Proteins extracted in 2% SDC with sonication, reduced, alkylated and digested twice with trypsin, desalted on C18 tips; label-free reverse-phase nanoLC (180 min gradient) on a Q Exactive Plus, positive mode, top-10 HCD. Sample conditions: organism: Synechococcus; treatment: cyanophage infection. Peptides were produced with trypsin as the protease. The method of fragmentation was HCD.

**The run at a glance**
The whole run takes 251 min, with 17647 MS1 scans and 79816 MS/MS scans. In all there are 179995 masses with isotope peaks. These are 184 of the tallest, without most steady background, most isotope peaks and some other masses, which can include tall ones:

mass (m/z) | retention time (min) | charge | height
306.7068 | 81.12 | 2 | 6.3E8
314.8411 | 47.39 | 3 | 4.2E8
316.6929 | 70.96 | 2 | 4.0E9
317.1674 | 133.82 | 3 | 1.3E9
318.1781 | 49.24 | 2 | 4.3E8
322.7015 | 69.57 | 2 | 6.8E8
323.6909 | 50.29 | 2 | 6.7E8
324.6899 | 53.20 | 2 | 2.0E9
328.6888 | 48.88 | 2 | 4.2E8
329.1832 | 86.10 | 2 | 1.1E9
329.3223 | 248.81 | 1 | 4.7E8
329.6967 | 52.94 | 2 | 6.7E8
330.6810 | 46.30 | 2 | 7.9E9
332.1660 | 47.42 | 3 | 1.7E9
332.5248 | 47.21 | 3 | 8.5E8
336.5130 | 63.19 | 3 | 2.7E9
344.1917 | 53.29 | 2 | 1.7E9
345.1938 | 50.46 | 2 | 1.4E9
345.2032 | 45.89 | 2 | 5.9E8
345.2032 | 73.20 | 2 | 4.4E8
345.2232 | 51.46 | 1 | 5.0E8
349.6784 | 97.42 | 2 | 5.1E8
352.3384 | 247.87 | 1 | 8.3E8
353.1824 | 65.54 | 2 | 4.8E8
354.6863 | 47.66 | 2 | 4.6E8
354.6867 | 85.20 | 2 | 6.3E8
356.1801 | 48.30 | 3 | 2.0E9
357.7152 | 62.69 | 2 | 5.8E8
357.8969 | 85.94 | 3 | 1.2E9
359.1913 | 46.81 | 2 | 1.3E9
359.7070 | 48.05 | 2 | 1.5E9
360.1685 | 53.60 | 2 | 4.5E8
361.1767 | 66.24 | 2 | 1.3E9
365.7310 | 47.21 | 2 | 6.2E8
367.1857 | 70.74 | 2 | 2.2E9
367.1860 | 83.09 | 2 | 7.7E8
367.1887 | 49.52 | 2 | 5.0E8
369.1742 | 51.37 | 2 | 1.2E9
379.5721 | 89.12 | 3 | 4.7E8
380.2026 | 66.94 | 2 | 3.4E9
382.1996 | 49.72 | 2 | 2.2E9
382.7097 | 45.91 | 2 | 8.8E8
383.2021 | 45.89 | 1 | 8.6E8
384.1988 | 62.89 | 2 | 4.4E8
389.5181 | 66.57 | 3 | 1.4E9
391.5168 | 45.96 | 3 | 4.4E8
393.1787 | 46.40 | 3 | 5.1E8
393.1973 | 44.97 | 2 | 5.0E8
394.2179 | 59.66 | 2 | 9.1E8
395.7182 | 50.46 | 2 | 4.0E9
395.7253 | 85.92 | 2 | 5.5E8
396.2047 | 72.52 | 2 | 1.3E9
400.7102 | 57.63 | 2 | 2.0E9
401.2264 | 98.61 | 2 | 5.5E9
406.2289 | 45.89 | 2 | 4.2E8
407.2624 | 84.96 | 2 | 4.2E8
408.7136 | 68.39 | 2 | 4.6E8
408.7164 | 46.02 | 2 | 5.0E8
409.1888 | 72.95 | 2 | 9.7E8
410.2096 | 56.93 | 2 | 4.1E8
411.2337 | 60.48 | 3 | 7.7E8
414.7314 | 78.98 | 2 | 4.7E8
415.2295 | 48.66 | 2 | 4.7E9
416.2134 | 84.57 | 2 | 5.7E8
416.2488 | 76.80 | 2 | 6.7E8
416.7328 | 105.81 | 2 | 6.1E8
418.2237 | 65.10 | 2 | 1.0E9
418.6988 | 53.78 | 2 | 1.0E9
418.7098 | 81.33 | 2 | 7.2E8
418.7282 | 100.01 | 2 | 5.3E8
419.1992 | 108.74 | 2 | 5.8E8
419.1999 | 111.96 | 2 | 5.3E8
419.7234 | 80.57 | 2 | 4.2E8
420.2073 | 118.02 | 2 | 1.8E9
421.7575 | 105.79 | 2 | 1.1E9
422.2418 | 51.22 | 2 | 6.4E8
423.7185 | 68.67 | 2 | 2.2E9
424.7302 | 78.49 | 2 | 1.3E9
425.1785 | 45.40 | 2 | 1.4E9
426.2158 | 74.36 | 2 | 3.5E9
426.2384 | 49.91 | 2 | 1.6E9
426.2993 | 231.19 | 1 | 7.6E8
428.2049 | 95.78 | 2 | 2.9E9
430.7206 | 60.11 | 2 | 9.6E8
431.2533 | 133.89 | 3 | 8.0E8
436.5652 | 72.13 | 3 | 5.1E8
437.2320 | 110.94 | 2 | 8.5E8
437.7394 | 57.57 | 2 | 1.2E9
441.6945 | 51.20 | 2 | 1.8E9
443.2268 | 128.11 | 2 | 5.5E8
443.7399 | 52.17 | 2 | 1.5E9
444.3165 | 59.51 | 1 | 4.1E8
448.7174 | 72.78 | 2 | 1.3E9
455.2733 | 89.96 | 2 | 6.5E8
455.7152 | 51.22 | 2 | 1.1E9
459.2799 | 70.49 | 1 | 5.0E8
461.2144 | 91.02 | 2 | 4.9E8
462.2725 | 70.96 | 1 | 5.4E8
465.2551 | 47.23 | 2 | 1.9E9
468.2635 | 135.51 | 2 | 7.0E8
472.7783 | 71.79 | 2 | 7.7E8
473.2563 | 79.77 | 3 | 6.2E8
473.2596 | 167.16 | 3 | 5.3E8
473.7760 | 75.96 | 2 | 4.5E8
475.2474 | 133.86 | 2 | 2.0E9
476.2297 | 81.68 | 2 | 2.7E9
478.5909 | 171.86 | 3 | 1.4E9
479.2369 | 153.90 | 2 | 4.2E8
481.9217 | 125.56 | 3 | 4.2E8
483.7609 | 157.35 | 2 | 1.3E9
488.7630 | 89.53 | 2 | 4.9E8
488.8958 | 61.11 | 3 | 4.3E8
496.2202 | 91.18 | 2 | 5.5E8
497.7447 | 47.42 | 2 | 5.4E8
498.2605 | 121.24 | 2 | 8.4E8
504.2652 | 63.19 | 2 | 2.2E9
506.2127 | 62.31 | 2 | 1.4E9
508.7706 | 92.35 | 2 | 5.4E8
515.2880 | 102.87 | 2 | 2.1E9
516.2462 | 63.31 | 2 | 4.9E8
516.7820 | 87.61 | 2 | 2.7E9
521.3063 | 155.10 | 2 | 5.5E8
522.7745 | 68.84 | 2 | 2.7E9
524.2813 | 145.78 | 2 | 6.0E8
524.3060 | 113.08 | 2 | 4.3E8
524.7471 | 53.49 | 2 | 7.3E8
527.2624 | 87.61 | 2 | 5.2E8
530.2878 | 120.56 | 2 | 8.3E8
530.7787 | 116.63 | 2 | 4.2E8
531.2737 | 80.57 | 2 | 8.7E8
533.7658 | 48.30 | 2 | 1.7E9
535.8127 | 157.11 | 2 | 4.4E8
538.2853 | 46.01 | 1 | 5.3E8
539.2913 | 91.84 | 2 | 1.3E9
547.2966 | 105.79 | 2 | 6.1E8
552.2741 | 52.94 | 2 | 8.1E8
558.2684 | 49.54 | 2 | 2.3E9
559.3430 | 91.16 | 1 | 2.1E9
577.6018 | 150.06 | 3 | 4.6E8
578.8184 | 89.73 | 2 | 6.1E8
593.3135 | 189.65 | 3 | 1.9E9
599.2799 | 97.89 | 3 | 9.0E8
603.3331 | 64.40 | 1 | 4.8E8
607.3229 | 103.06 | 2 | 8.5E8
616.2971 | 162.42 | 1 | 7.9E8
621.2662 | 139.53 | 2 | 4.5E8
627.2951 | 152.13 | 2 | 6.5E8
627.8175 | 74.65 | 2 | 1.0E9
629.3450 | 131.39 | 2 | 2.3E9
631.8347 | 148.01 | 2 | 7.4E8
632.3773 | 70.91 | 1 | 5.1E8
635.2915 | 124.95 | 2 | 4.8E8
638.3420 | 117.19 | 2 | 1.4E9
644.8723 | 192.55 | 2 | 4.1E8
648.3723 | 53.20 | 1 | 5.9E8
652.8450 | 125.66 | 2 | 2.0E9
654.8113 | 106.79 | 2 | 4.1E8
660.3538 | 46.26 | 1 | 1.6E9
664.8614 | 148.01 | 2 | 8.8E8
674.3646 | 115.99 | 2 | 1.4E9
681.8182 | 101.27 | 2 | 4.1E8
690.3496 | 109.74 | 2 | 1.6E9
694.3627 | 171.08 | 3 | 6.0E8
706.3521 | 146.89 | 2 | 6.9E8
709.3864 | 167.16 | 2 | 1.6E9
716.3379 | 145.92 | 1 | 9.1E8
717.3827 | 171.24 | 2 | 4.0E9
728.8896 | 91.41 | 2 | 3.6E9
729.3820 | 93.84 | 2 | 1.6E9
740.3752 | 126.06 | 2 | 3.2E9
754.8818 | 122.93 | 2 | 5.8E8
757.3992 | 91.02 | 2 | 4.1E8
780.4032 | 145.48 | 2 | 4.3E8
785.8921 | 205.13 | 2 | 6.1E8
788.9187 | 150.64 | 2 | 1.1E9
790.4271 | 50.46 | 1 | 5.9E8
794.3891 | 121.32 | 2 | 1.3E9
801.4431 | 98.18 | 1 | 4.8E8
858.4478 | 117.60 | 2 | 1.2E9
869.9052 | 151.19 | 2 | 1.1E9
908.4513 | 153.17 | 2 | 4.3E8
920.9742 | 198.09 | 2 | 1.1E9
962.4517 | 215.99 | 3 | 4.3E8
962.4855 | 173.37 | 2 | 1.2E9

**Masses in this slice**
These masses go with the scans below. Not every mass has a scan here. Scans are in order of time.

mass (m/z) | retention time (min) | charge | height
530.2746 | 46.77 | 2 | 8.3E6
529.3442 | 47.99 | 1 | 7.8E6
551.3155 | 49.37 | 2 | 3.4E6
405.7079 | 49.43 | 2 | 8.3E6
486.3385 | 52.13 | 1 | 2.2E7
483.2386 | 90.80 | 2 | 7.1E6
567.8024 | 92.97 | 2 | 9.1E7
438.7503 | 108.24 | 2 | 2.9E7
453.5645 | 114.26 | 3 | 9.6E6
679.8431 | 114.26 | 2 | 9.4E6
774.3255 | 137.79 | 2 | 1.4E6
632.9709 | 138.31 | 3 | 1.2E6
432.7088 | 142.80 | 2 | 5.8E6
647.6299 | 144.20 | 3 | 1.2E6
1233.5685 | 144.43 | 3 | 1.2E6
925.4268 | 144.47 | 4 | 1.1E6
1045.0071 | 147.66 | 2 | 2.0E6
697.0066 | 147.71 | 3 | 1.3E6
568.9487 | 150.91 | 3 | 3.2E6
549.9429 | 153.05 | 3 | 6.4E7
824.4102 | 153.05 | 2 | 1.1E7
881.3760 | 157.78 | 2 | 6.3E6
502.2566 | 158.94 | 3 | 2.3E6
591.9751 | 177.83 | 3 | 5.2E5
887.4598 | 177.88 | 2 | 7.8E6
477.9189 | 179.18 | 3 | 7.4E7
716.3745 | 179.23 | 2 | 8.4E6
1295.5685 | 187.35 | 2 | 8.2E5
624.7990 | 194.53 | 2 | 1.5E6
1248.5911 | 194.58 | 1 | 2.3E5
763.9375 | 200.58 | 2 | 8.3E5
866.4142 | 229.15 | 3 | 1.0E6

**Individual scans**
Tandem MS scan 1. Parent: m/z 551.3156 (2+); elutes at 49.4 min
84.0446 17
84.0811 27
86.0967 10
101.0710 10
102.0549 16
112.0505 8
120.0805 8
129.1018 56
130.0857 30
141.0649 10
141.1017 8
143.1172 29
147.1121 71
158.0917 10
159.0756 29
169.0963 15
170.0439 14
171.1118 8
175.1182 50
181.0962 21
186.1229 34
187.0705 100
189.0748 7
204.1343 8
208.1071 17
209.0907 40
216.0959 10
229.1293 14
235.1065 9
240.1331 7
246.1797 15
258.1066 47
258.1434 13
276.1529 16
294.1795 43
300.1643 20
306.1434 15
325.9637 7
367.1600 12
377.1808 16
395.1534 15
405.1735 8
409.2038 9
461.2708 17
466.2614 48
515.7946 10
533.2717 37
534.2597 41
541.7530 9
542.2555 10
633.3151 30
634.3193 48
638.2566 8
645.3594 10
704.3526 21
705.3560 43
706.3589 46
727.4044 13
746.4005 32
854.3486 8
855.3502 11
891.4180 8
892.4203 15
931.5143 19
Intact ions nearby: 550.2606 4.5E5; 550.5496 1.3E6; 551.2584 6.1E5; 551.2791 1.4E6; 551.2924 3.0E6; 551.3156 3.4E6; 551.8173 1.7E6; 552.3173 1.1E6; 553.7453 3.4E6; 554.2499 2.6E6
Matched peaks: 84.0446 = Imm-E-H2O | 84.0811 = Imm-K-NH3 | 102.0549 = Imm-E | 129.1018 = y1-H2O | 130.0857 = y1-NH3 | 143.1172 = a2 | 147.1121 = y1 | 171.1118 = b2 | 258.1434 = y2-H2O | 276.1529 = y2 | 466.2614 = y8^2+ | 515.7946 = y9^2+ | 727.4044 = b7 | 746.4005 = y7 | 931.5143 = y8
Sequence: AVK[+57.0215]TGNVVEK
Estimated confidence: 0.75

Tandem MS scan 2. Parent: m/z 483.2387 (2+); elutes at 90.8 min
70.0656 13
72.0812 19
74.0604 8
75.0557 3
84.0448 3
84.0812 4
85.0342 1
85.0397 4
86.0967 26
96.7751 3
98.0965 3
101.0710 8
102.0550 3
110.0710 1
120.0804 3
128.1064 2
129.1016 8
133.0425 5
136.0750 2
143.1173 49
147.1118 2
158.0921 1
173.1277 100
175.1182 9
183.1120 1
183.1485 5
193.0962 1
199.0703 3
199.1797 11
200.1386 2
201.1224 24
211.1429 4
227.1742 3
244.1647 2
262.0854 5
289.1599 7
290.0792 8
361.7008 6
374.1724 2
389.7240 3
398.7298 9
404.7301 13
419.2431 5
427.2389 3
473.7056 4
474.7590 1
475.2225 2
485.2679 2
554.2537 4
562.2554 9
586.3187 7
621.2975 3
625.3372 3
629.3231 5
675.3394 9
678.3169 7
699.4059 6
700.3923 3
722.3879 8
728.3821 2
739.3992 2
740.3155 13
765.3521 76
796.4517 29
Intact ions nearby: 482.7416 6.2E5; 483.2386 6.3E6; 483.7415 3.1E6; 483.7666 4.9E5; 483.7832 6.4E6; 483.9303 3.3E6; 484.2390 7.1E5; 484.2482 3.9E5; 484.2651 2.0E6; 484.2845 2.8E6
Matched peaks: 72.0812 = Imm-V | 74.0604 = a1 | 86.0967 = Imm-L/I | 158.0921 = y1-NH3 | 173.1277 = a2 | 175.1182 = y1 | 183.1120 = b2-H2O | 201.1224 = b2 | 374.1724 = y7-H2O^2+ | 419.2431 = y3 | 621.2975 = y5 | 678.3169 = y6 | 765.3521 = y7
Sequence: TVSGSDLMR
Estimated confidence: 0.99

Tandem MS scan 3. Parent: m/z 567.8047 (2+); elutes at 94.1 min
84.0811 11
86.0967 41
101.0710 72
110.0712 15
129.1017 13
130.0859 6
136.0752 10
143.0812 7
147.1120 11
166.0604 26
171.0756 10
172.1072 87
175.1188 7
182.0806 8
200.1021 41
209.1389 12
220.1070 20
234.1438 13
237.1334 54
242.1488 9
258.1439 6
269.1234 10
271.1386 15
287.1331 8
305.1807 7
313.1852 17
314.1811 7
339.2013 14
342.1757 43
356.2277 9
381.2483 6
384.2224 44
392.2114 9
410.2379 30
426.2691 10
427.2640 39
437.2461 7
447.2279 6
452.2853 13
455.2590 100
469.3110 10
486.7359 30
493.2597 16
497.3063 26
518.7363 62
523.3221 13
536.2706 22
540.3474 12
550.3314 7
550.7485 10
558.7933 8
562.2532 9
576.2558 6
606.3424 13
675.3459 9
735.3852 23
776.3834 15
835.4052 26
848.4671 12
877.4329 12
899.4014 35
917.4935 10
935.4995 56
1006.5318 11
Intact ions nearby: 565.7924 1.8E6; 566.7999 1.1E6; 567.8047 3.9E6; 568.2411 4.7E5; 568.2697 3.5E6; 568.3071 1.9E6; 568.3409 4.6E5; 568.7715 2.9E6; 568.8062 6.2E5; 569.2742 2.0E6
Matched peaks: 84.0811 = Imm-K-NH3 | 86.0967 = Imm-L/I | 101.0710 = a1 | 129.1017 = y1-H2O | 130.0859 = y1-NH3 | 147.1120 = y1 | 172.1072 = a2 | 200.1021 = b2 | 269.1234 = b3-H2O | 287.1331 = b3 | 305.1807 = y3 | 392.2114 = y4 | 493.2597 = y5 | 558.7933 = precursor-H2O^2+ | 606.3424 = y6 | 735.3852 = y7 | 848.4671 = y8 | 917.4935 = y9-H2O | 935.4995 = y9 | 1006.5318 = y10
Sequence: [+57.0215]-AASLEITSTGK
Estimated confidence: 0.75

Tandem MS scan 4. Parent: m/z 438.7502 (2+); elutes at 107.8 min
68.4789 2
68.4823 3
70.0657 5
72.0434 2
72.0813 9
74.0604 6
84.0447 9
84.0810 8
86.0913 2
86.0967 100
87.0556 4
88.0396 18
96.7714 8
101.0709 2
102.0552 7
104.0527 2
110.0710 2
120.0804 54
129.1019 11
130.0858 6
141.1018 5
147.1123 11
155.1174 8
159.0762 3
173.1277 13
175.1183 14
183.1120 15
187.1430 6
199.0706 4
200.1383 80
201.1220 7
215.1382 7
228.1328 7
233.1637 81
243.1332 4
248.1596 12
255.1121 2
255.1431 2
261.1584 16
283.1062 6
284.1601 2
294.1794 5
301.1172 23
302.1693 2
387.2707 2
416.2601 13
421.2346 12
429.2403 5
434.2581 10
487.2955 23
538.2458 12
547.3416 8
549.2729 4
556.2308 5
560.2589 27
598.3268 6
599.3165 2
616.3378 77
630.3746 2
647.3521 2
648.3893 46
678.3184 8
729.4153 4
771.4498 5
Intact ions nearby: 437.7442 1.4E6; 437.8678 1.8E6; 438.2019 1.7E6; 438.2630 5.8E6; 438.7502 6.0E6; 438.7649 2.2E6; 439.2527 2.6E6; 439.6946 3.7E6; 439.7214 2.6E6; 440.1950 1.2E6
Matched peaks: 84.0447 = Imm-E-H2O | 86.0967 = Imm-L/I | 102.0552 = Imm-E | 120.0804 = Imm-F | 175.1183 = y1 | 215.1382 = internal-IE-CO | 233.1637 = a2 | 243.1332 = internal-IE | 261.1584 = b2 | 416.2601 = y4 | 487.2955 = y5 | 598.3268 = y6-H2O | 599.3165 = y6-NH3 | 616.3378 = y6 | 729.4153 = y7
Sequence: FIEAGAIR
Estimated confidence: 0.99

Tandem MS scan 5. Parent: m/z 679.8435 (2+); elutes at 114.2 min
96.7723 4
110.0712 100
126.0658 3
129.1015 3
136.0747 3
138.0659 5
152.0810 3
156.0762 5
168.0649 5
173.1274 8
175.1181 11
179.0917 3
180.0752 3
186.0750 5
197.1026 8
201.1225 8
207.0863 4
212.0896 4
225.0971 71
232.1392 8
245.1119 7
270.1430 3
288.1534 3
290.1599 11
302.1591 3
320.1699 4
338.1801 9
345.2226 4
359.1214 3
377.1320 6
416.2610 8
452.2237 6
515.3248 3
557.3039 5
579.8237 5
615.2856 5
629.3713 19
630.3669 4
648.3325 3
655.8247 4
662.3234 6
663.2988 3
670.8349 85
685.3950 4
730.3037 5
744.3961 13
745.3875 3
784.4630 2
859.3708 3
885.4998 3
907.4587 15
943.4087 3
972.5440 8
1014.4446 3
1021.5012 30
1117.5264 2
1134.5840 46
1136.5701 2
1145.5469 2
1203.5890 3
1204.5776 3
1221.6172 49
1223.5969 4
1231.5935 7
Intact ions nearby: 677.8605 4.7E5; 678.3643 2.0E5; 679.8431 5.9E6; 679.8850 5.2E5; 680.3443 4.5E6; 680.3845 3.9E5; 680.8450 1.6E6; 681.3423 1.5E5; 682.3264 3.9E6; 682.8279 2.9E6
Matched peaks: 110.0712 = Imm-H | 136.0747 = Imm-Y | 173.1274 = internal-SL-CO | 175.1181 = y1 | 197.1026 = a2 | 201.1225 = internal-SL | 207.0863 = b2-H2O | 225.0971 = b2 | 232.1392 = y2 | 320.1699 = b3-H2O | 338.1801 = b3 | 345.2226 = y3 | 416.2610 = y4 | 452.2237 = b4 | 515.3248 = y5 | 615.2856 = b5 | 629.3713 = y6 | 670.8349 = precursor-H2O^2+ | 744.3961 = y7 | 907.4587 = y8 | 1021.5012 = y9 | 1134.5840 = y10 | 1221.6172 = y11
Sequence: HSLNYDNVALGR
Estimated confidence: 0.99

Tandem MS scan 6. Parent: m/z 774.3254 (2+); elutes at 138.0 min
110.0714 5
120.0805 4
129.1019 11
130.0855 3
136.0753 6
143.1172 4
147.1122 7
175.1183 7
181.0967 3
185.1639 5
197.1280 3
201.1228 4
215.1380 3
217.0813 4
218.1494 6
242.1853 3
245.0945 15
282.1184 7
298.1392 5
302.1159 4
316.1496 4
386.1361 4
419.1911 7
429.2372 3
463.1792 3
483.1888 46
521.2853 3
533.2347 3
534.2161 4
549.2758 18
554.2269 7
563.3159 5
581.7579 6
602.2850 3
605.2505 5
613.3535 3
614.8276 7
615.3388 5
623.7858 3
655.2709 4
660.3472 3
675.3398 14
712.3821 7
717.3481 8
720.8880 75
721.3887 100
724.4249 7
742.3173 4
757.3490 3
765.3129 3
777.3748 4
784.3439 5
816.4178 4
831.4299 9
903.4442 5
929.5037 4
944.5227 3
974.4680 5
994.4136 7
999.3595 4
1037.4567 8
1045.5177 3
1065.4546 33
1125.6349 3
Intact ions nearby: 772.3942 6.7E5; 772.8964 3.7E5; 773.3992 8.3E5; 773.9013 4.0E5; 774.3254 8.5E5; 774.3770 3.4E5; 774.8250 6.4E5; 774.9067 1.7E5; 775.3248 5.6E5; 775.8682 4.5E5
Matched peaks: 110.0714 = Imm-H | 136.0753 = Imm-Y | 282.1184 = b3 | 302.1159 = internal-PM[+15.9949]G | 386.1361 = y3 | 419.1911 = y4-CH4SO | 483.1888 = y4 | 533.2347 = b11^2+ | 549.2758 = b6 | 554.2269 = y5 | 581.7579 = b12^2+ | 655.2709 = b13^2+ | 765.3129 = precursor-H2O^2+ | 777.3748 = b8 | 994.4136 = b10 | 999.3595 = y9 | 1037.4567 = a11 | 1065.4546 = b11
Sequence: SGHPGLPMGC[+57.0215]APM[+15.9949]GY
Estimated confidence: 0.99

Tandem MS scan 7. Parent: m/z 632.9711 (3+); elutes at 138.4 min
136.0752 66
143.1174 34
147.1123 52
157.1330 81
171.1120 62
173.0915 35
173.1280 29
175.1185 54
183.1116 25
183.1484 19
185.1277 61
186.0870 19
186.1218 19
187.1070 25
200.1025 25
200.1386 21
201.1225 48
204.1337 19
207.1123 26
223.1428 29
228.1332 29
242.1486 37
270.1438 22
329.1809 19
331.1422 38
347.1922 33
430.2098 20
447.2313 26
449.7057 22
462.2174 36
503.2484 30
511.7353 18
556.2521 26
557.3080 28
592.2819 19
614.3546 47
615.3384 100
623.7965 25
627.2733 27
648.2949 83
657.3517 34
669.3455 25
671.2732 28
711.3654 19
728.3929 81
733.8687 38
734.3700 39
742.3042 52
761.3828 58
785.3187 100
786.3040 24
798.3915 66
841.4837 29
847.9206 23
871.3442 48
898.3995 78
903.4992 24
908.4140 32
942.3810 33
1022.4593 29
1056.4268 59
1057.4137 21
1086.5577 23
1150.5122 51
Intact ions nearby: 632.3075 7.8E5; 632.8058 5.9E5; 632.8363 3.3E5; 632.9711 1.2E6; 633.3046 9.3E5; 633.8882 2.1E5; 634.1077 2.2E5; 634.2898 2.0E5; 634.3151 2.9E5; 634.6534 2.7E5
Matched peaks: 136.0752 = Imm-Y | 147.1123 = y1 | 270.1438 = b2-NH3 | 329.1809 = b5^2+ | 627.2733 = y5 | 657.3517 = b5 | 711.3654 = b6-NH3 | 728.3929 = b6 | 742.3042 = y6 | 841.4837 = b7 | 871.3442 = y7 | 942.3810 = y8 | 1056.4268 = y9
Sequence: TK[+57.0215]LQEAINAEDYDAMK
Estimated confidence: 0.45
Other possibilities: [+57.0215]-TKLQEAINAEDYDAMK (0.20)

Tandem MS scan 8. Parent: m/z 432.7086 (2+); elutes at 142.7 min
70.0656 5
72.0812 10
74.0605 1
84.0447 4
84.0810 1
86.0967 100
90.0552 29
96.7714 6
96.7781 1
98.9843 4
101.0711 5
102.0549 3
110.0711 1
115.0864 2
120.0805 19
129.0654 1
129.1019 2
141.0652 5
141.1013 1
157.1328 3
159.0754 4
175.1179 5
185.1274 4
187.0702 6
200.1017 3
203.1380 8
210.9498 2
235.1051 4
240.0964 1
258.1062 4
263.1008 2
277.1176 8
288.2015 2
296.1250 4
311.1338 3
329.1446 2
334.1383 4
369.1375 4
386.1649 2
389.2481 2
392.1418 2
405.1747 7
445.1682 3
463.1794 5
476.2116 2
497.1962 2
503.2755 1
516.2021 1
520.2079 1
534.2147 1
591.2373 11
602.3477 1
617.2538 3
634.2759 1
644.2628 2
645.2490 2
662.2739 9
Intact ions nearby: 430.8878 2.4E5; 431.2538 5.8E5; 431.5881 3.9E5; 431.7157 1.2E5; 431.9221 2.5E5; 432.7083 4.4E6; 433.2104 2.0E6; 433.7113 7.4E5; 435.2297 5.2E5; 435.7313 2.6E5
Matched peaks: 84.0447 = Imm-E-H2O | 86.0967 = Imm-L/I | 90.0552 = y1 | 101.0711 = Imm-Q | 102.0549 = Imm-E | 120.0805 = Imm-F | 159.0754 = a2 | 185.1274 = y2-H2O | 187.0702 = b2 | 200.1017 = internal-QA | 203.1380 = y2 | 235.1051 = internal-DF-CO | 240.0964 = internal-EQ-H2O | 258.1062 = internal-EQ | 263.1008 = internal-DF | 277.1176 = internal-FE | 311.1338 = internal-EQA-H2O | 329.1446 = internal-EQA | 334.1383 = b3 | 392.1418 = internal-DFE | 405.1747 = internal-FEQ | 445.1682 = b4-H2O | 463.1794 = b4 | 476.2116 = internal-FEQA | 591.2373 = b5 | 634.2759 = a6 | 644.2628 = b6-H2O | 645.2490 = b6-NH3 | 662.2739 = b6
Sequence: ADFEQALA
Estimated confidence: 0.99

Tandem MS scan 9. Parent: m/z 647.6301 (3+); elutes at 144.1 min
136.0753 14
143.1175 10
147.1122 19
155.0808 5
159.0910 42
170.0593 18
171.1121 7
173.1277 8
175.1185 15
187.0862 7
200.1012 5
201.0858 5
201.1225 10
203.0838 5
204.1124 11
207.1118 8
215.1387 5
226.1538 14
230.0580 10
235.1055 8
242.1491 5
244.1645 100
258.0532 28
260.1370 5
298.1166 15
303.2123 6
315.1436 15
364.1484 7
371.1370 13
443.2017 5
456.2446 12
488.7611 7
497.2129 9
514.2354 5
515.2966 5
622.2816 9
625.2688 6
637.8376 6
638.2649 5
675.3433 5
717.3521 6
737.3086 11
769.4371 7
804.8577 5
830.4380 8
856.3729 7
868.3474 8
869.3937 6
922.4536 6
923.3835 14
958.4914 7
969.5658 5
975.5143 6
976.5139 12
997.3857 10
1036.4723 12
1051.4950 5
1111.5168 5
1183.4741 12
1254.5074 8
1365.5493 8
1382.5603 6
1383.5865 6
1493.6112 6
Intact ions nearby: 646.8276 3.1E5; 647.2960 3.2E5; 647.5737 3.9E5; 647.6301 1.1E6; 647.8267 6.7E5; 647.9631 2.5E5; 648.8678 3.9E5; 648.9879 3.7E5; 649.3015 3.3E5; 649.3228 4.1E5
Matched peaks: 147.1122 = y1 | 159.0910 = Imm-W | 226.1538 = y2-H2O | 244.1645 = y2 | 298.1166 = b2-NH3 | 315.1436 = b2 | 443.2017 = b3 | 456.2446 = y4 | 497.2129 = b4-NH3 | 514.2354 = b4 | 804.8577 = y14-NH3^2+ | 1111.5168 = y10 | 1183.4741 = b10-NH3
Sequence: WQQAWEDQGAFHPDPK selected as M+1
Estimated confidence: 0.90

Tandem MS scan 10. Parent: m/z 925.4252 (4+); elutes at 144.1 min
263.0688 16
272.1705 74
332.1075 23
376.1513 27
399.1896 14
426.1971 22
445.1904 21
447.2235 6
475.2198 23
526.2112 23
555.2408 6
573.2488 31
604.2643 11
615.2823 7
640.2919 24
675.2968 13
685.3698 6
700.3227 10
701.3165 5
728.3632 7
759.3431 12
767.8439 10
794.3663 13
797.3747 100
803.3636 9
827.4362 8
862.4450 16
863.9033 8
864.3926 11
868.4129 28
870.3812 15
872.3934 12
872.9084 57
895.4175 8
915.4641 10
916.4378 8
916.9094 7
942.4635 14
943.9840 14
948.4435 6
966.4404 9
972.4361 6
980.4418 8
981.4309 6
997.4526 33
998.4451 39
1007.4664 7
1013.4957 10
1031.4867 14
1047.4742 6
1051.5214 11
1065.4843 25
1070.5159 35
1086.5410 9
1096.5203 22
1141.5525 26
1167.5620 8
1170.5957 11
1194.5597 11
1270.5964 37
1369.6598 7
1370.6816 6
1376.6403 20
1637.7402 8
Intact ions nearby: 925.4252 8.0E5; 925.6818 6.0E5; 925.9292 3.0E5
Matched peaks: 272.1705 = y2 | 332.1075 = b3 | 399.1896 = y7^2+ | 426.1971 = y8-NH3^2+ | 445.1904 = b4 | 526.2112 = internal-PPESD | 555.2408 = b5-H2O | 573.2488 = b5 | 640.2919 = internal-PPTTDQ | 700.3227 = y6 | 797.3747 = y7 | 868.4129 = y8 | 870.3812 = b8 | 997.4526 = y9 | 998.4451 = b9 | 1031.4867 = y20^2+ | 1096.5203 = y10 | 1167.5620 = y11
Sequence: SDELQPAEQPPTTDQPPVADEANTAVEAPPESDPR
Estimated confidence: 0.90

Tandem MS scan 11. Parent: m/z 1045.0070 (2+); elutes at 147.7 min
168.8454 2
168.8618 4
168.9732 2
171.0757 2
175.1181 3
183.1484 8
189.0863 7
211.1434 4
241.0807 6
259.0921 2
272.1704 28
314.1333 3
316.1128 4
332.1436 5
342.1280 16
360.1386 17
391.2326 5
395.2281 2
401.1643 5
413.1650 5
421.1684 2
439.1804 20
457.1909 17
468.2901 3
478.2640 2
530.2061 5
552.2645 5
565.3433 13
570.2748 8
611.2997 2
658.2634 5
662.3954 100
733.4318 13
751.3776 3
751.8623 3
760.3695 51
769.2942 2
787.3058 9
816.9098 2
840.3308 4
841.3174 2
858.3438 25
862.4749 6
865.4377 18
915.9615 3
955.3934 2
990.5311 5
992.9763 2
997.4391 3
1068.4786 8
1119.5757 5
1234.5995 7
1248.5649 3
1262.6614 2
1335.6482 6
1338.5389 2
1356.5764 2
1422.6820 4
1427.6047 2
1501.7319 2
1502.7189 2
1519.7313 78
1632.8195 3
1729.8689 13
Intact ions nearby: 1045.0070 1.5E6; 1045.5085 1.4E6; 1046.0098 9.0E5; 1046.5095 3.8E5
Matched peaks: 171.0757 = internal-ST-H2O | 175.1181 = y1 | 183.1484 = internal-PL-CO | 189.0863 = internal-ST | 211.1434 = internal-PL | 241.0807 = b2-H2O | 259.0921 = b2 | 272.1704 = y2 | 314.1333 = internal-DTP | 332.1436 = a3 | 342.1280 = b3-H2O | 360.1386 = b3 | 391.2326 = internal-PPPV | 395.2281 = internal-PLPS | 401.1643 = internal-PSTD | 439.1804 = b4-H2O | 457.1909 = b4 | 468.2901 = y4 | 530.2061 = internal-PSTDE | 552.2645 = b5-H2O | 565.3433 = y5 | 570.2748 = b5 | 611.2997 = internal-PLPSTD | 658.2634 = internal-PSTDEQ | 662.3954 = y6 | 733.4318 = y7 | 751.8623 = y14-NH3^2+ | 760.3695 = y14^2+ | 816.9098 = y15^2+ | 862.4749 = y8 | 865.4377 = y16^2+ | 915.9615 = y17^2+ | 990.5311 = y9 | 1119.5757 = y10 | 1234.5995 = y11 | 1335.6482 = y12 | 1356.5764 = b12 | 1422.6820 = y13 | 1427.6047 = b13 | 1501.7319 = y14-H2O | 1502.7189 = y14-NH3 | 1519.7313 = y14 | 1632.8195 = y15 | 1729.8689 = y16
Sequence: [+42.0106]-TDTPLPSTDEQEAPPPVPR
Estimated confidence: 0.99

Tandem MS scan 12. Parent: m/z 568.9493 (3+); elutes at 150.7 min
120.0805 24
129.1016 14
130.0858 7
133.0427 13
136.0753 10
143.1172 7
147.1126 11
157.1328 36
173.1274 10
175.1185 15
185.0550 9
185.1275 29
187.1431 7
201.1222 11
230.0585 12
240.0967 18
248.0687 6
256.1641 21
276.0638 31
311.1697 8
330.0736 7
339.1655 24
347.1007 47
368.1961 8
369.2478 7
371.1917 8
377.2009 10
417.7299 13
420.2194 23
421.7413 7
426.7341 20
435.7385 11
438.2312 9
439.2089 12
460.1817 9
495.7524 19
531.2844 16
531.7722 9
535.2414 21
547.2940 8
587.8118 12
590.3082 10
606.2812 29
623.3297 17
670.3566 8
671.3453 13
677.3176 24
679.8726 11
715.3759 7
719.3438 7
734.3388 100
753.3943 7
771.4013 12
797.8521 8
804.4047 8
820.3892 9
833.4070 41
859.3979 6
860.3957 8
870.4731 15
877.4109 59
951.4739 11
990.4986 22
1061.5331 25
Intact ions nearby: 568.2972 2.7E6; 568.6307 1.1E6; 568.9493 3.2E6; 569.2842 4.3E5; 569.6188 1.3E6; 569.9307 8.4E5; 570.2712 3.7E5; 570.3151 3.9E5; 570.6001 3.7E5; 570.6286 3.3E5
Matched peaks: 129.1016 = y1-H2O | 130.0858 = y1-NH3 | 133.0427 = a1 | 136.0753 = Imm-Y | 147.1126 = y1 | 248.0687 = a2 | 256.1641 = internal-ALA | 276.0638 = b2 | 347.1007 = b3 | 369.2478 = internal-ALAI | 371.1917 = internal-DALA | 420.2194 = y4-H2O | 438.2312 = y4 | 439.2089 = y8^2+ | 460.1817 = b4 | 495.7524 = y9^2+ | 587.8118 = y11^2+ | 623.3297 = y12^2+ | 679.8726 = y13^2+ | 719.3438 = y6 | 820.3892 = y7 | 859.3979 = y8-H2O | 860.3957 = y8-NH3 | 877.4109 = y8 | 990.4986 = y9 | 1061.5331 = y10
Sequence: C[+57.0215]DALAIAIGTSH[+57.0215]GAYK
Estimated confidence: 0.70

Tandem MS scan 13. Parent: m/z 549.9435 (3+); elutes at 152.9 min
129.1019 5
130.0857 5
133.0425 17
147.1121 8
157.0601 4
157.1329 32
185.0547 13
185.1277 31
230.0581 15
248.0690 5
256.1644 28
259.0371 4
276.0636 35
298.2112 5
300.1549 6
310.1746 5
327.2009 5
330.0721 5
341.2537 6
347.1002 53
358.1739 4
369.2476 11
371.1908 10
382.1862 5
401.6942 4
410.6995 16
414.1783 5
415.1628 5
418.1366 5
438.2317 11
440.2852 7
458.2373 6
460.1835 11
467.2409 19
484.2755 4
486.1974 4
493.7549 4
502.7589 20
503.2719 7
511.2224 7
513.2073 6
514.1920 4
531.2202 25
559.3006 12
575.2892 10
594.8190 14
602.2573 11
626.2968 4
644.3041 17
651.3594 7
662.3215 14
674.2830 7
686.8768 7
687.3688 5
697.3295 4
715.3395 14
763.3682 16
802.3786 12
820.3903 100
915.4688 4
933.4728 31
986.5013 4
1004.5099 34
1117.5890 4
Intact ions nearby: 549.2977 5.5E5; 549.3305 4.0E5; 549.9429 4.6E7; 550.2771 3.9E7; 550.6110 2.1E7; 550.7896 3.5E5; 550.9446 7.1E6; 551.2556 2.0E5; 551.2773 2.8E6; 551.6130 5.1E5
Matched peaks: 129.1019 = y1-H2O | 130.0857 = y1-NH3 | 133.0425 = a1 | 147.1121 = y1 | 157.1329 = internal-AL-CO | 185.1277 = internal-AL | 248.0690 = a2 | 256.1644 = internal-ALA | 276.0636 = b2 | 298.2112 = internal-LAI | 300.1549 = internal-DAL | 310.1746 = y2 | 347.1002 = b3 | 369.2476 = internal-ALAI | 371.1908 = internal-DALA | 382.1862 = y7^2+ | 401.6942 = y8-H2O^2+ | 410.6995 = y8^2+ | 438.2317 = y4 | 458.2373 = y9-H2O^2+ | 460.1835 = b4 | 467.2409 = y9^2+ | 493.7549 = y10-H2O^2+ | 502.7589 = y10^2+ | 513.2073 = b5-H2O | 531.2202 = b5 | 559.3006 = y11^2+ | 575.2892 = y5 | 594.8190 = y12^2+ | 626.2968 = b6-H2O | 644.3041 = b6 | 651.3594 = y13^2+ | 662.3215 = y6 | 686.8768 = y14^2+ | 697.3295 = b7-H2O | 715.3395 = b7 | 763.3682 = y7 | 802.3786 = y8-H2O | 820.3903 = y8 | 915.4688 = y9-H2O | 933.4728 = y9 | 986.5013 = b10 | 1004.5099 = y10 | 1117.5890 = y11
Sequence: C[+57.0215]DALAIAIGTSHGAYK
Estimated confidence: 0.99

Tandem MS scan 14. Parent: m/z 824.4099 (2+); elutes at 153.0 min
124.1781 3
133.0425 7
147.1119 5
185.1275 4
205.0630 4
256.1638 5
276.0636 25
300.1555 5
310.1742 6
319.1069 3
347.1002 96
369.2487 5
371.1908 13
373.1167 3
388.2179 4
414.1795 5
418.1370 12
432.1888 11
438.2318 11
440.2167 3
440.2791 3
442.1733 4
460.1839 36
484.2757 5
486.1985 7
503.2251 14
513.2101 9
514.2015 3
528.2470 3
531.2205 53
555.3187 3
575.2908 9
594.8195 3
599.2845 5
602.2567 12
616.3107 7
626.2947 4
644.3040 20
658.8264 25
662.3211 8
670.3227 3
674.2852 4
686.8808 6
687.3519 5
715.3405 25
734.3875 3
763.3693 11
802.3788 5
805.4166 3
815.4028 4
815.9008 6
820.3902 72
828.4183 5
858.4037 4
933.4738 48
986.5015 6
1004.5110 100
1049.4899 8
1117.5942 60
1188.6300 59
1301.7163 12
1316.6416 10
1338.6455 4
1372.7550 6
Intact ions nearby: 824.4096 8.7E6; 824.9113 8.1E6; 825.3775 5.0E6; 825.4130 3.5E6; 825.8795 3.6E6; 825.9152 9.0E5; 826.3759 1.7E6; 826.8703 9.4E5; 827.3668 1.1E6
The same neutral mass as scan 13, in a different charge state and at about the same time. The peaks in common include scan 13's y6, y7, y8, y9, y10, y11, y12^2+ and y14^2+.
Matched peaks: 133.0425 = a1 | 147.1119 = y1 | 185.1275 = internal-AL | 256.1638 = internal-ALA | 276.0636 = b2 | 300.1555 = internal-DAL | 310.1742 = y2 | 319.1069 = a3 | 347.1002 = b3 | 369.2487 = internal-ALAI | 371.1908 = internal-DALA | 432.1888 = a4 | 438.2318 = y4 | 442.1733 = b4-H2O | 460.1839 = b4 | 503.2251 = a5 | 513.2101 = b5-H2O | 531.2205 = b5 | 575.2908 = y5 | 594.8195 = y12^2+ | 616.3107 = a6 | 626.2947 = b6-H2O | 644.3040 = b6 | 662.3211 = y6 | 686.8808 = y14^2+ | 715.3405 = b7 | 763.3693 = y7 | 802.3788 = y8-H2O | 815.4028 = precursor-H2O^2+ | 815.9008 = precursor-NH3^2+ | 820.3902 = y8 | 828.4183 = b8 | 933.4738 = y9 | 986.5015 = b10 | 1004.5110 = y10 | 1117.5942 = y11 | 1188.6300 = y12 | 1301.7163 = y13 | 1338.6455 = b14 | 1372.7550 = y14
Sequence: C[+57.0215]DALAIAIGTSHGAYK
Estimated confidence: 0.99
Apparently also in the isolation window: GM[+15.9949]EPGIDEAMTAAAAAK [z=2] - 205.0630 = b2 | 734.3875 = y8 | 805.4166 = y9 | 1049.4899 = y11 | 1316.6416 = y14

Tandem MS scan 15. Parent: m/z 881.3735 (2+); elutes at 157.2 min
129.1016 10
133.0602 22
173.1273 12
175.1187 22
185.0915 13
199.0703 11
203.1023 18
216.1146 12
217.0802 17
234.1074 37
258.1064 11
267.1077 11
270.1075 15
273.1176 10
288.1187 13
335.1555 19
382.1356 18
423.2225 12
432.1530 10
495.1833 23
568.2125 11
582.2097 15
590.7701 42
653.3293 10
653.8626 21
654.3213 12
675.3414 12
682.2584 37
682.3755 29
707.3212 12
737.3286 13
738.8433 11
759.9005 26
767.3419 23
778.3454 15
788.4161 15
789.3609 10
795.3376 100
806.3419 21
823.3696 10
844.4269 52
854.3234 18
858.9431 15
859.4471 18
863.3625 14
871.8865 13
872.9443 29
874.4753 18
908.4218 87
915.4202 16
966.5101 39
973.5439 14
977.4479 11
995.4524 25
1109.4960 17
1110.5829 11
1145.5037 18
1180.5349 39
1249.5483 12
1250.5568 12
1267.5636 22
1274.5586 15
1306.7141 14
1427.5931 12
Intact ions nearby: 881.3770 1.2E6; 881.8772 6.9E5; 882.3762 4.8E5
Matched peaks: 133.0602 = y1 | 185.0915 = internal-TT-H2O | 203.1023 = internal-TT | 217.0802 = y2-NH3 | 234.1074 = y2 | 267.1077 = b2 | 273.1176 = internal-SNA | 335.1555 = y3 | 382.1356 = b3 | 495.1833 = y4 | 568.2125 = b4 | 590.7701 = b10^2+ | 682.2584 = b5 | 767.3419 = a6 | 795.3376 = b6 | 806.3419 = b14-H2O^2+ | 854.3234 = y8 | 908.4218 = b7 | 977.4479 = b8-H2O | 995.4524 = b8 | 1109.4960 = b9 | 1180.5349 = b10 | 1249.5483 = b11-H2O | 1250.5568 = b11-H2O isotope | 1267.5636 = b11 | 1427.5931 = b12
Sequence: HEDWNILSNASC[+57.0215]TTN
Estimated confidence: 0.99

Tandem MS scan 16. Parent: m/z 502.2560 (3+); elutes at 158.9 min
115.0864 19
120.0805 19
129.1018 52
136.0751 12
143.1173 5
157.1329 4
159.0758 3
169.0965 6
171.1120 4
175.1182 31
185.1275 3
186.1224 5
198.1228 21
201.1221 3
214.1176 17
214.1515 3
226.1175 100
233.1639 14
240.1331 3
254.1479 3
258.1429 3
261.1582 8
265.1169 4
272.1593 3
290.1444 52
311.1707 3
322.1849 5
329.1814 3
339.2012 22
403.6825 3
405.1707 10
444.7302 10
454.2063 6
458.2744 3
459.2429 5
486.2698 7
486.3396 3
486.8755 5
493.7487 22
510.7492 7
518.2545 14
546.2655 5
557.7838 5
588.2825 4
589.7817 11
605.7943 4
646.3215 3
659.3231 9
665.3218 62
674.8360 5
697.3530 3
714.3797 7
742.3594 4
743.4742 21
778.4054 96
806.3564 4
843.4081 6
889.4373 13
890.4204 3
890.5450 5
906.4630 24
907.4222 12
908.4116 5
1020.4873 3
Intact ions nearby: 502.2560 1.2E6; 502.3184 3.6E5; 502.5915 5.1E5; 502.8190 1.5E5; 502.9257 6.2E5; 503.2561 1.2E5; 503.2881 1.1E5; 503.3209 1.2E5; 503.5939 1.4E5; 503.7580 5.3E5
Matched peaks: 120.0805 = Imm-F | 129.1018 = a1 | 175.1182 = y1 | 186.1224 = a2 | 214.1176 = b2 | 240.1331 = internal-GLS-H2O | 254.1479 = internal-LSA-H2O | 258.1429 = internal-GLS | 272.1593 = internal-LSA | 322.1849 = y2 | 329.1814 = internal-GLSA | 403.6825 = y6^2+ | 454.2063 = y7^2+ | 459.2429 = y3 | 510.7492 = y8^2+ | 546.2655 = y9^2+ | 557.7838 = y10-CH4SO^2+ | 588.2825 = y4 | 589.7817 = y10^2+ | 646.3215 = y11^2+ | 659.3231 = y5 | 674.8360 = y12^2+ | 742.3594 = y6-CH4SO | 806.3564 = y6 | 843.4081 = y7-CH4SO | 1020.4873 = y8
Sequence: [+57.0215]-VGLSALTM[+15.9949]AEHFR
Estimated confidence: 0.80

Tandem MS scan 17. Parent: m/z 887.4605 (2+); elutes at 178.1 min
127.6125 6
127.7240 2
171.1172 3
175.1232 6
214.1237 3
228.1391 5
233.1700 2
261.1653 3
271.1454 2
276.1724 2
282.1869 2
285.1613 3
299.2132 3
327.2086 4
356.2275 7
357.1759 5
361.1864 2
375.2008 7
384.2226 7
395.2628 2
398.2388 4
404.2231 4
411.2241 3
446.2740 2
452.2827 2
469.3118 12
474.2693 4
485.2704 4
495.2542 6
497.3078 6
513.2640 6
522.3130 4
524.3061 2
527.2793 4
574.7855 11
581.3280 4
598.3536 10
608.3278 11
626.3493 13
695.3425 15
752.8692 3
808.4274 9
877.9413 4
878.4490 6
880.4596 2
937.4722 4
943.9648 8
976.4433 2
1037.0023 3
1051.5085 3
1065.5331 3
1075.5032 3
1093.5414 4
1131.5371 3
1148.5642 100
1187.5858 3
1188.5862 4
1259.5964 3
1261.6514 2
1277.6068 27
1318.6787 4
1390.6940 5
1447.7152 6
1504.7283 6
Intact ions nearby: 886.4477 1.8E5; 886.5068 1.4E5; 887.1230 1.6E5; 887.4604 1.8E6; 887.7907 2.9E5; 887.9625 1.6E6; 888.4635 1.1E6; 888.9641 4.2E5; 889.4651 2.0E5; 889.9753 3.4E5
Matched peaks: 356.2275 = a5 | 357.1759 = internal-NEL | 384.2226 = b5 | 404.2231 = y3 | 469.3118 = a6 | 497.3078 = b6 | 574.7855 = y10^2+ | 598.3536 = a7 | 626.3493 = b7 | 695.3425 = y6 | 752.8692 = y14^2+ | 808.4274 = y7 | 878.4490 = precursor-H2O^2+ | 937.4722 = y8 | 1051.5085 = y9 | 1131.5371 = y10-NH3 | 1148.5642 = y10 | 1259.5964 = y11-H2O | 1277.6068 = y11 | 1390.6940 = y12 | 1447.7152 = y13 | 1504.7283 = y14
Sequence: LGVGGLEPNELSGFQTR
Estimated confidence: 0.99

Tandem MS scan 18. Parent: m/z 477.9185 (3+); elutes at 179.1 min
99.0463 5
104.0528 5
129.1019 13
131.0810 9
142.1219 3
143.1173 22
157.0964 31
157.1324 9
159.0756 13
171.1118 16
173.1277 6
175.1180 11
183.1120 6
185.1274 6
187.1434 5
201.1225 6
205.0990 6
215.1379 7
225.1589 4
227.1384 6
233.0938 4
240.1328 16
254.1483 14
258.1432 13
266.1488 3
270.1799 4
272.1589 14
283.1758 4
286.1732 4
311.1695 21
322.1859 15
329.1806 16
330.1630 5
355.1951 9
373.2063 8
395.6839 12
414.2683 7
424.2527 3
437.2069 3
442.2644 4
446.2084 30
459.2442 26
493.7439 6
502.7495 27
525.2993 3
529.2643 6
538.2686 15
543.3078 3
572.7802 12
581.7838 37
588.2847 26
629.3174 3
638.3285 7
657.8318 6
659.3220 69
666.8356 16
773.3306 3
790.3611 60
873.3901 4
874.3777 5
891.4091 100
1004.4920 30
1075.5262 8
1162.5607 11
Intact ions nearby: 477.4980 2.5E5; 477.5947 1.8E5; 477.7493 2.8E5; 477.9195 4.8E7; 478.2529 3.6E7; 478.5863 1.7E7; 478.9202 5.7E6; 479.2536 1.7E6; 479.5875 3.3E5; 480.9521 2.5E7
Matched peaks: 104.0528 = Imm-M | 129.1019 = a2 | 131.0810 = internal-SA-CO | 143.1173 = internal-GL-CO | 157.0964 = b2 | 157.1324 = internal-AL-CO | 159.0756 = internal-SA | 171.1118 = internal-GL | 173.1277 = internal-LS-CO | 175.1180 = y1 | 183.1120 = internal-LS-H2O | 185.1274 = internal-AL | 187.1434 = internal-LT-CO | 201.1225 = internal-LS | 205.0990 = internal-TM-CO | 215.1379 = internal-LT | 233.0938 = internal-TM | 240.1328 = internal-GLS-H2O | 254.1483 = internal-LSA-H2O | 258.1432 = internal-GLS | 270.1799 = b3 | 272.1589 = internal-LSA | 286.1732 = internal-ALT | 322.1859 = y2 | 329.1806 = internal-GLSA | 330.1630 = y5^2+ | 373.2063 = internal-SALT | 395.6839 = y6^2+ | 437.2069 = y7-H2O^2+ | 446.2084 = y7^2+ | 459.2442 = y3 | 493.7439 = y8-H2O^2+ | 502.7495 = y8^2+ | 529.2643 = y9-H2O^2+ | 538.2686 = y9^2+ | 572.7802 = y10-H2O^2+ | 581.7838 = y10^2+ | 588.2847 = y4 | 629.3174 = b12^2+ | 638.3285 = y11^2+ | 657.8318 = y12-H2O^2+ | 659.3220 = y5 | 666.8356 = y12^2+ | 773.3306 = y6-NH3 | 790.3611 = y6 | 873.3901 = y7-H2O | 874.3777 = y7-NH3 | 891.4091 = y7 | 1004.4920 = y8 | 1075.5262 = y9 | 1162.5607 = y10
Sequence: VGLSALTMAEHFR
Estimated confidence: 0.99

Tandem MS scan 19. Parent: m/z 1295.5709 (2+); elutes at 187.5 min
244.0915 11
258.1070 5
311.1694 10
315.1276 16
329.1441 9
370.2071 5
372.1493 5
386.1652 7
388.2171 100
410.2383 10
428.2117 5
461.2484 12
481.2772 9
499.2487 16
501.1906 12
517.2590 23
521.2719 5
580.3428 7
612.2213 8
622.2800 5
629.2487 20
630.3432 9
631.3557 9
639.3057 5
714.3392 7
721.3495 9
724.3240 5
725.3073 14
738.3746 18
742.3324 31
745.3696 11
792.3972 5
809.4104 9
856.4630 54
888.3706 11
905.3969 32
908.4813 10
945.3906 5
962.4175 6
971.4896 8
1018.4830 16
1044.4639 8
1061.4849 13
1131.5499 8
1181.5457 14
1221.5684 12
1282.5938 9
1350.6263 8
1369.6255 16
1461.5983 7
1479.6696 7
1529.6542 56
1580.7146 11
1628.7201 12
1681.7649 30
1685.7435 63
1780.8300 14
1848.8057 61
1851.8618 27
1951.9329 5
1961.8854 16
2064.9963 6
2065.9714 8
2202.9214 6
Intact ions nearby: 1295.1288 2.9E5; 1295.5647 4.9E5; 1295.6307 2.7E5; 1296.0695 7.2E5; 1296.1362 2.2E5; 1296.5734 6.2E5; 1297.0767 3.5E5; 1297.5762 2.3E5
Matched peaks: 244.0915 = b2 | 258.1070 = internal-EQ | 315.1276 = b3 | 370.2071 = y4-H2O | 372.1493 = b4 | 386.1652 = internal-AGEQ | 388.2171 = y4 | 428.2117 = internal-GEQI | 499.2487 = y5-H2O | 501.1906 = b5 | 517.2590 = y5 | 612.2213 = b6-NH3 | 629.2487 = b6 | 630.3432 = y6 | 714.3392 = a7 | 724.3240 = b7-H2O | 725.3073 = b7-NH3 | 742.3324 = b7 | 745.3696 = y7 | 888.3706 = b8-NH3 | 905.3969 = b8 | 945.3906 = b9-NH3 | 962.4175 = b9 | 1018.4830 = y9 | 1044.4639 = b10-NH3 | 1061.4849 = b10 | 1181.5457 = y10 | 1282.5938 = y11 | 1369.6255 = y12 | 1529.6542 = y13 | 1628.7201 = y14 | 1685.7435 = b15 | 1848.8057 = y16 | 1961.8854 = y17 | 2202.9214 = b19
Sequence: NEAGEQIYGVC[+57.0215]STYLC[+57.0215]DIEPGSK
Estimated confidence: 0.99

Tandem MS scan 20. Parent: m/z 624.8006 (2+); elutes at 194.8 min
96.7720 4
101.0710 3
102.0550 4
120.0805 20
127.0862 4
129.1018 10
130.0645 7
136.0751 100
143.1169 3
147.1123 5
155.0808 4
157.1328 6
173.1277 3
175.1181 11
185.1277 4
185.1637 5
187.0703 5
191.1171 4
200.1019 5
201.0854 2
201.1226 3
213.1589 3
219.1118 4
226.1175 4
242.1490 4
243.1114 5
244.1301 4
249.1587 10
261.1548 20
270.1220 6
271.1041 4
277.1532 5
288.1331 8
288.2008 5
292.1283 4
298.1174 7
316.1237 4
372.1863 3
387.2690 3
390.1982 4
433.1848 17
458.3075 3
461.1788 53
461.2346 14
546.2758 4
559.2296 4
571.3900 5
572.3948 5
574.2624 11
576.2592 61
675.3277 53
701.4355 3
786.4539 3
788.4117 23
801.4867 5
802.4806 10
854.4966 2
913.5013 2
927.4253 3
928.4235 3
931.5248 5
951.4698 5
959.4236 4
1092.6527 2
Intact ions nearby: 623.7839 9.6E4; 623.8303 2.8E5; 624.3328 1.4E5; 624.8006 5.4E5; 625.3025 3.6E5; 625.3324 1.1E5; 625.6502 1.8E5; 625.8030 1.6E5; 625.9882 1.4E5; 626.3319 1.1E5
Matched peaks: 101.0710 = Imm-Q | 102.0550 = Imm-E | 129.1018 = y1-H2O | 136.0751 = Imm-Y | 147.1123 = y1 | 185.1637 = internal-LV-CO | 187.0703 = internal-DA | 201.0854 = internal-AE | 213.1589 = internal-LV | 244.1301 = y2-NH3 | 249.1587 = internal-YL-CO | 261.1548 = y2 | 270.1220 = a2 | 277.1532 = internal-YL | 298.1174 = b2 | 372.1863 = y3-H2O | 390.1982 = y3 | 433.1848 = a3 | 461.1788 = b3 | 461.2346 = y4 | 559.2296 = y5-NH3 | 574.2624 = b4 | 576.2592 = y5 | 675.3277 = y6 | 788.4117 = y7 | 951.4698 = y8
Sequence: [-17.0265]-QWYLVDAENK
Estimated confidence: 0.99

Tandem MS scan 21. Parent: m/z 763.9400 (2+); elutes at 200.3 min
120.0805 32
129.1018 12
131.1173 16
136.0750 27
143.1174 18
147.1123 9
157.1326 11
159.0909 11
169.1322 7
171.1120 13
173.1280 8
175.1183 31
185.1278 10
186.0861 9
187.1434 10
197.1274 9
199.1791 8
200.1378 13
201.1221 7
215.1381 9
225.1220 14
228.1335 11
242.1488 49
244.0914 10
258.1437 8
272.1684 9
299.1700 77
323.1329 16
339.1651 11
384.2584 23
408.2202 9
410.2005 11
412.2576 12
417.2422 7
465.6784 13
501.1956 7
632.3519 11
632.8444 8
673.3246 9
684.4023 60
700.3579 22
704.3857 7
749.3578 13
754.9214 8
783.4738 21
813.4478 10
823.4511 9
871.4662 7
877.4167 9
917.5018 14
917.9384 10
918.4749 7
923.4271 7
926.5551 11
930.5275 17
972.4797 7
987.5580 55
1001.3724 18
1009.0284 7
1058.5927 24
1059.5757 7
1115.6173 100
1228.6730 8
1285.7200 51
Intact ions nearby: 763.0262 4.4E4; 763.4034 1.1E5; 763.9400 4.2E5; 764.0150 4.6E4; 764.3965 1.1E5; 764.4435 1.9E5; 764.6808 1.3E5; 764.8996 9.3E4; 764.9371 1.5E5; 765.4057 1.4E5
Matched peaks: 120.0805 = Imm-F | 143.1174 = internal-GI-CO | 169.1322 = internal-VP-CO | 171.1120 = internal-GI | 175.1183 = y1 | 186.0861 = internal-QG | 197.1274 = internal-VP | 225.1220 = b2-NH3 | 228.1335 = internal-GIG | 242.1488 = b2 | 299.1700 = b3 | 384.2584 = a4 | 412.2576 = b4 | 417.2422 = y3 | 684.4023 = y6 | 754.9214 = precursor-H2O^2+ | 783.4738 = y7 | 930.5275 = y8 | 987.5580 = y9 | 1058.5927 = y10 | 1115.6173 = y11 | 1285.7200 = y13
Sequence: IQGIGAGFVPAVLER
Estimated confidence: 0.99

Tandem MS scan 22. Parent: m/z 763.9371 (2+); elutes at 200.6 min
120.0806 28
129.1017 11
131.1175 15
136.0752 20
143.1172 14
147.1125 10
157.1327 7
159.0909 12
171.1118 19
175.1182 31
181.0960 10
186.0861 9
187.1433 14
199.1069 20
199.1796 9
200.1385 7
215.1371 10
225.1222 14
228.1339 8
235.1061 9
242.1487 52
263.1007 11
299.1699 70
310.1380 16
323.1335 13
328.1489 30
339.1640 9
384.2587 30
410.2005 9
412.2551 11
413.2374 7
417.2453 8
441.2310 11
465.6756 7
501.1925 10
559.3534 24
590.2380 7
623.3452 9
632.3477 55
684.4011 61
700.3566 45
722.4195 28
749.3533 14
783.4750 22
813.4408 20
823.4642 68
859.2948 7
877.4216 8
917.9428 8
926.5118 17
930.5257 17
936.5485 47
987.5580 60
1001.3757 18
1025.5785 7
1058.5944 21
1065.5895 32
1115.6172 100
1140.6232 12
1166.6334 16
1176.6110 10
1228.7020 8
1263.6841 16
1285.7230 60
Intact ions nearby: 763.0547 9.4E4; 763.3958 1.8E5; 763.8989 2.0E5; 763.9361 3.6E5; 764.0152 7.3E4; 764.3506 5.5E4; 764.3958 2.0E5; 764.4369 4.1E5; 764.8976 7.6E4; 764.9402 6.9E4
Same precursor as scan 21 and at about the same time. Shared peaks include that scan's y1, y3, y6, y7, y9, y10, y11 and y13.
Matched peaks: 120.0806 = Imm-F | 143.1172 = internal-GI-CO | 171.1118 = internal-GI | 175.1182 = y1 | 186.0861 = internal-QG | 225.1222 = b2-NH3 | 228.1339 = internal-GIG | 242.1487 = b2 | 299.1699 = b3 | 384.2587 = a4 | 412.2551 = b4 | 413.2374 = internal-AVLE | 417.2453 = y3 | 684.4011 = y6 | 783.4750 = y7 | 987.5580 = y9 | 1058.5944 = y10 | 1115.6172 = y11 | 1228.7020 = y12 | 1285.7230 = y13
Sequence: IQGIGAGFVPAVLER
Estimated confidence: 0.99
Apparently also in the isolation window: FDPTEITYGTLLR [z=2] - 263.1007 = b2 | 559.3534 = y5 | 722.4195 = y6 | 823.4642 = y7 | 936.5485 = y8 | 1065.5895 = y9 | 1166.6334 = y10 | 1263.6841 = y11

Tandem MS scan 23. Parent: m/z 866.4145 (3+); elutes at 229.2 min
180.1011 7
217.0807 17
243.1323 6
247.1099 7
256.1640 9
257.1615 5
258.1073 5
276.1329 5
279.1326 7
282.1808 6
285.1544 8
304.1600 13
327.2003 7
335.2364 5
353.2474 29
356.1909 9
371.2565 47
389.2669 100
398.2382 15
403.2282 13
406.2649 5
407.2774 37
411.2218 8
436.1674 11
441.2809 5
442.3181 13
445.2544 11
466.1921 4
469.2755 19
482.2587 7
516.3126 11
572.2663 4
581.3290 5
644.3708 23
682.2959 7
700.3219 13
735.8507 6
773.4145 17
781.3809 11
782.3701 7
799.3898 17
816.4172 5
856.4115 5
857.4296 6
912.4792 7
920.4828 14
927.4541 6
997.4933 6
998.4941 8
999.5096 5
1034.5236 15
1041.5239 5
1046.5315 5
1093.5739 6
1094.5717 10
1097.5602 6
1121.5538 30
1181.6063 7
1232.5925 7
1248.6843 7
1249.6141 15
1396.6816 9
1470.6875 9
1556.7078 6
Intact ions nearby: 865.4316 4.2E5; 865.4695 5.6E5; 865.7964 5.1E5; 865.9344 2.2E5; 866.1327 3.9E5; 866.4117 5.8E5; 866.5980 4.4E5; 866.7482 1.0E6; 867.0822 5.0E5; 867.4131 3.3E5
Matched peaks: 258.1073 = b2 | 304.1600 = y2 | 403.2282 = y3 | 516.3126 = y4 | 572.2663 = b6 | 644.3708 = y6 | 700.3219 = b8 | 773.4145 = y7 | 781.3809 = b9-H2O | 782.3701 = b9-NH3 | 799.3898 = b9 | 912.4792 = b10 | 920.4828 = y8 | 1034.5236 = y9 | 1041.5239 = b11 | 1121.5538 = y10 | 1232.5925 = y11-NH3 | 1249.6141 = y11 | 1396.6816 = y12 | 1556.7078 = y13
Sequence: QEATAAGAVLEC[+57.0215]FQSNFEGALVER
Estimated confidence: 0.99

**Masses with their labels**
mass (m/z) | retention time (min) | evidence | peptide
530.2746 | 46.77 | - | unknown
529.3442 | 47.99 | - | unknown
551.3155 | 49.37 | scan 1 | AVK[+57.0215]TGNVVEK (uncertain)
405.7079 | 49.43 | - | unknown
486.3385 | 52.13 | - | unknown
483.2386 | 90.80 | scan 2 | TVSGSDLMR
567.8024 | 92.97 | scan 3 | [+57.0215]-AASLEITSTGK (uncertain)
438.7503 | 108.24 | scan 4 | FIEAGAIR
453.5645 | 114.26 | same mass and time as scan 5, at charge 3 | HSLNYDNVALGR
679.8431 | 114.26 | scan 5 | HSLNYDNVALGR
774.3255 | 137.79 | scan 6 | SGHPGLPMGC[+57.0215]APM[+15.9949]GY
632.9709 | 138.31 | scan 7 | TK[+57.0215]LQEAINAEDYDAMK (only a guess)
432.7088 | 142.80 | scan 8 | ADFEQALA
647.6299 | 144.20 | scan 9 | WQQAWEDQGAFHPDPK selected as M+1
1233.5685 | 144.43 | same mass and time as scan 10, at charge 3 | SDELQPAEQPPTTDQPPVADEANTAVEAPPESDPR
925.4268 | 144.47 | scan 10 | SDELQPAEQPPTTDQPPVADEANTAVEAPPESDPR
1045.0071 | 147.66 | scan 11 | [+42.0106]-TDTPLPSTDEQEAPPPVPR
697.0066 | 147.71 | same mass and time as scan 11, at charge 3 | [+42.0106]-TDTPLPSTDEQEAPPPVPR
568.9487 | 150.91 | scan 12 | C[+57.0215]DALAIAIGTSH[+57.0215]GAYK (uncertain)
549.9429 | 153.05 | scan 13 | C[+57.0215]DALAIAIGTSHGAYK
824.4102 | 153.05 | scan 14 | C[+57.0215]DALAIAIGTSHGAYK
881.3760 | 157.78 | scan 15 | HEDWNILSNASC[+57.0215]TTN
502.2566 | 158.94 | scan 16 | [+57.0215]-VGLSALTM[+15.9949]AEHFR (uncertain)
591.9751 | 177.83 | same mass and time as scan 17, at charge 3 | LGVGGLEPNELSGFQTR
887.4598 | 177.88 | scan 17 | LGVGGLEPNELSGFQTR
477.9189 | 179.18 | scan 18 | VGLSALTMAEHFR
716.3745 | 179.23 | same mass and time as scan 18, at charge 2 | VGLSALTMAEHFR
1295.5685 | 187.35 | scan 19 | NEAGEQIYGVC[+57.0215]STYLC[+57.0215]DIEPGSK
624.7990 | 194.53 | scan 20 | [-17.0265]-QWYLVDAENK
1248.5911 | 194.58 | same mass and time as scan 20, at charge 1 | [-17.0265]-QWYLVDAENK
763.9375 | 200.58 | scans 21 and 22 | IQGIGAGFVPAVLER
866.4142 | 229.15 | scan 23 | QEATAAGAVLEC[+57.0215]FQSNFEGALVER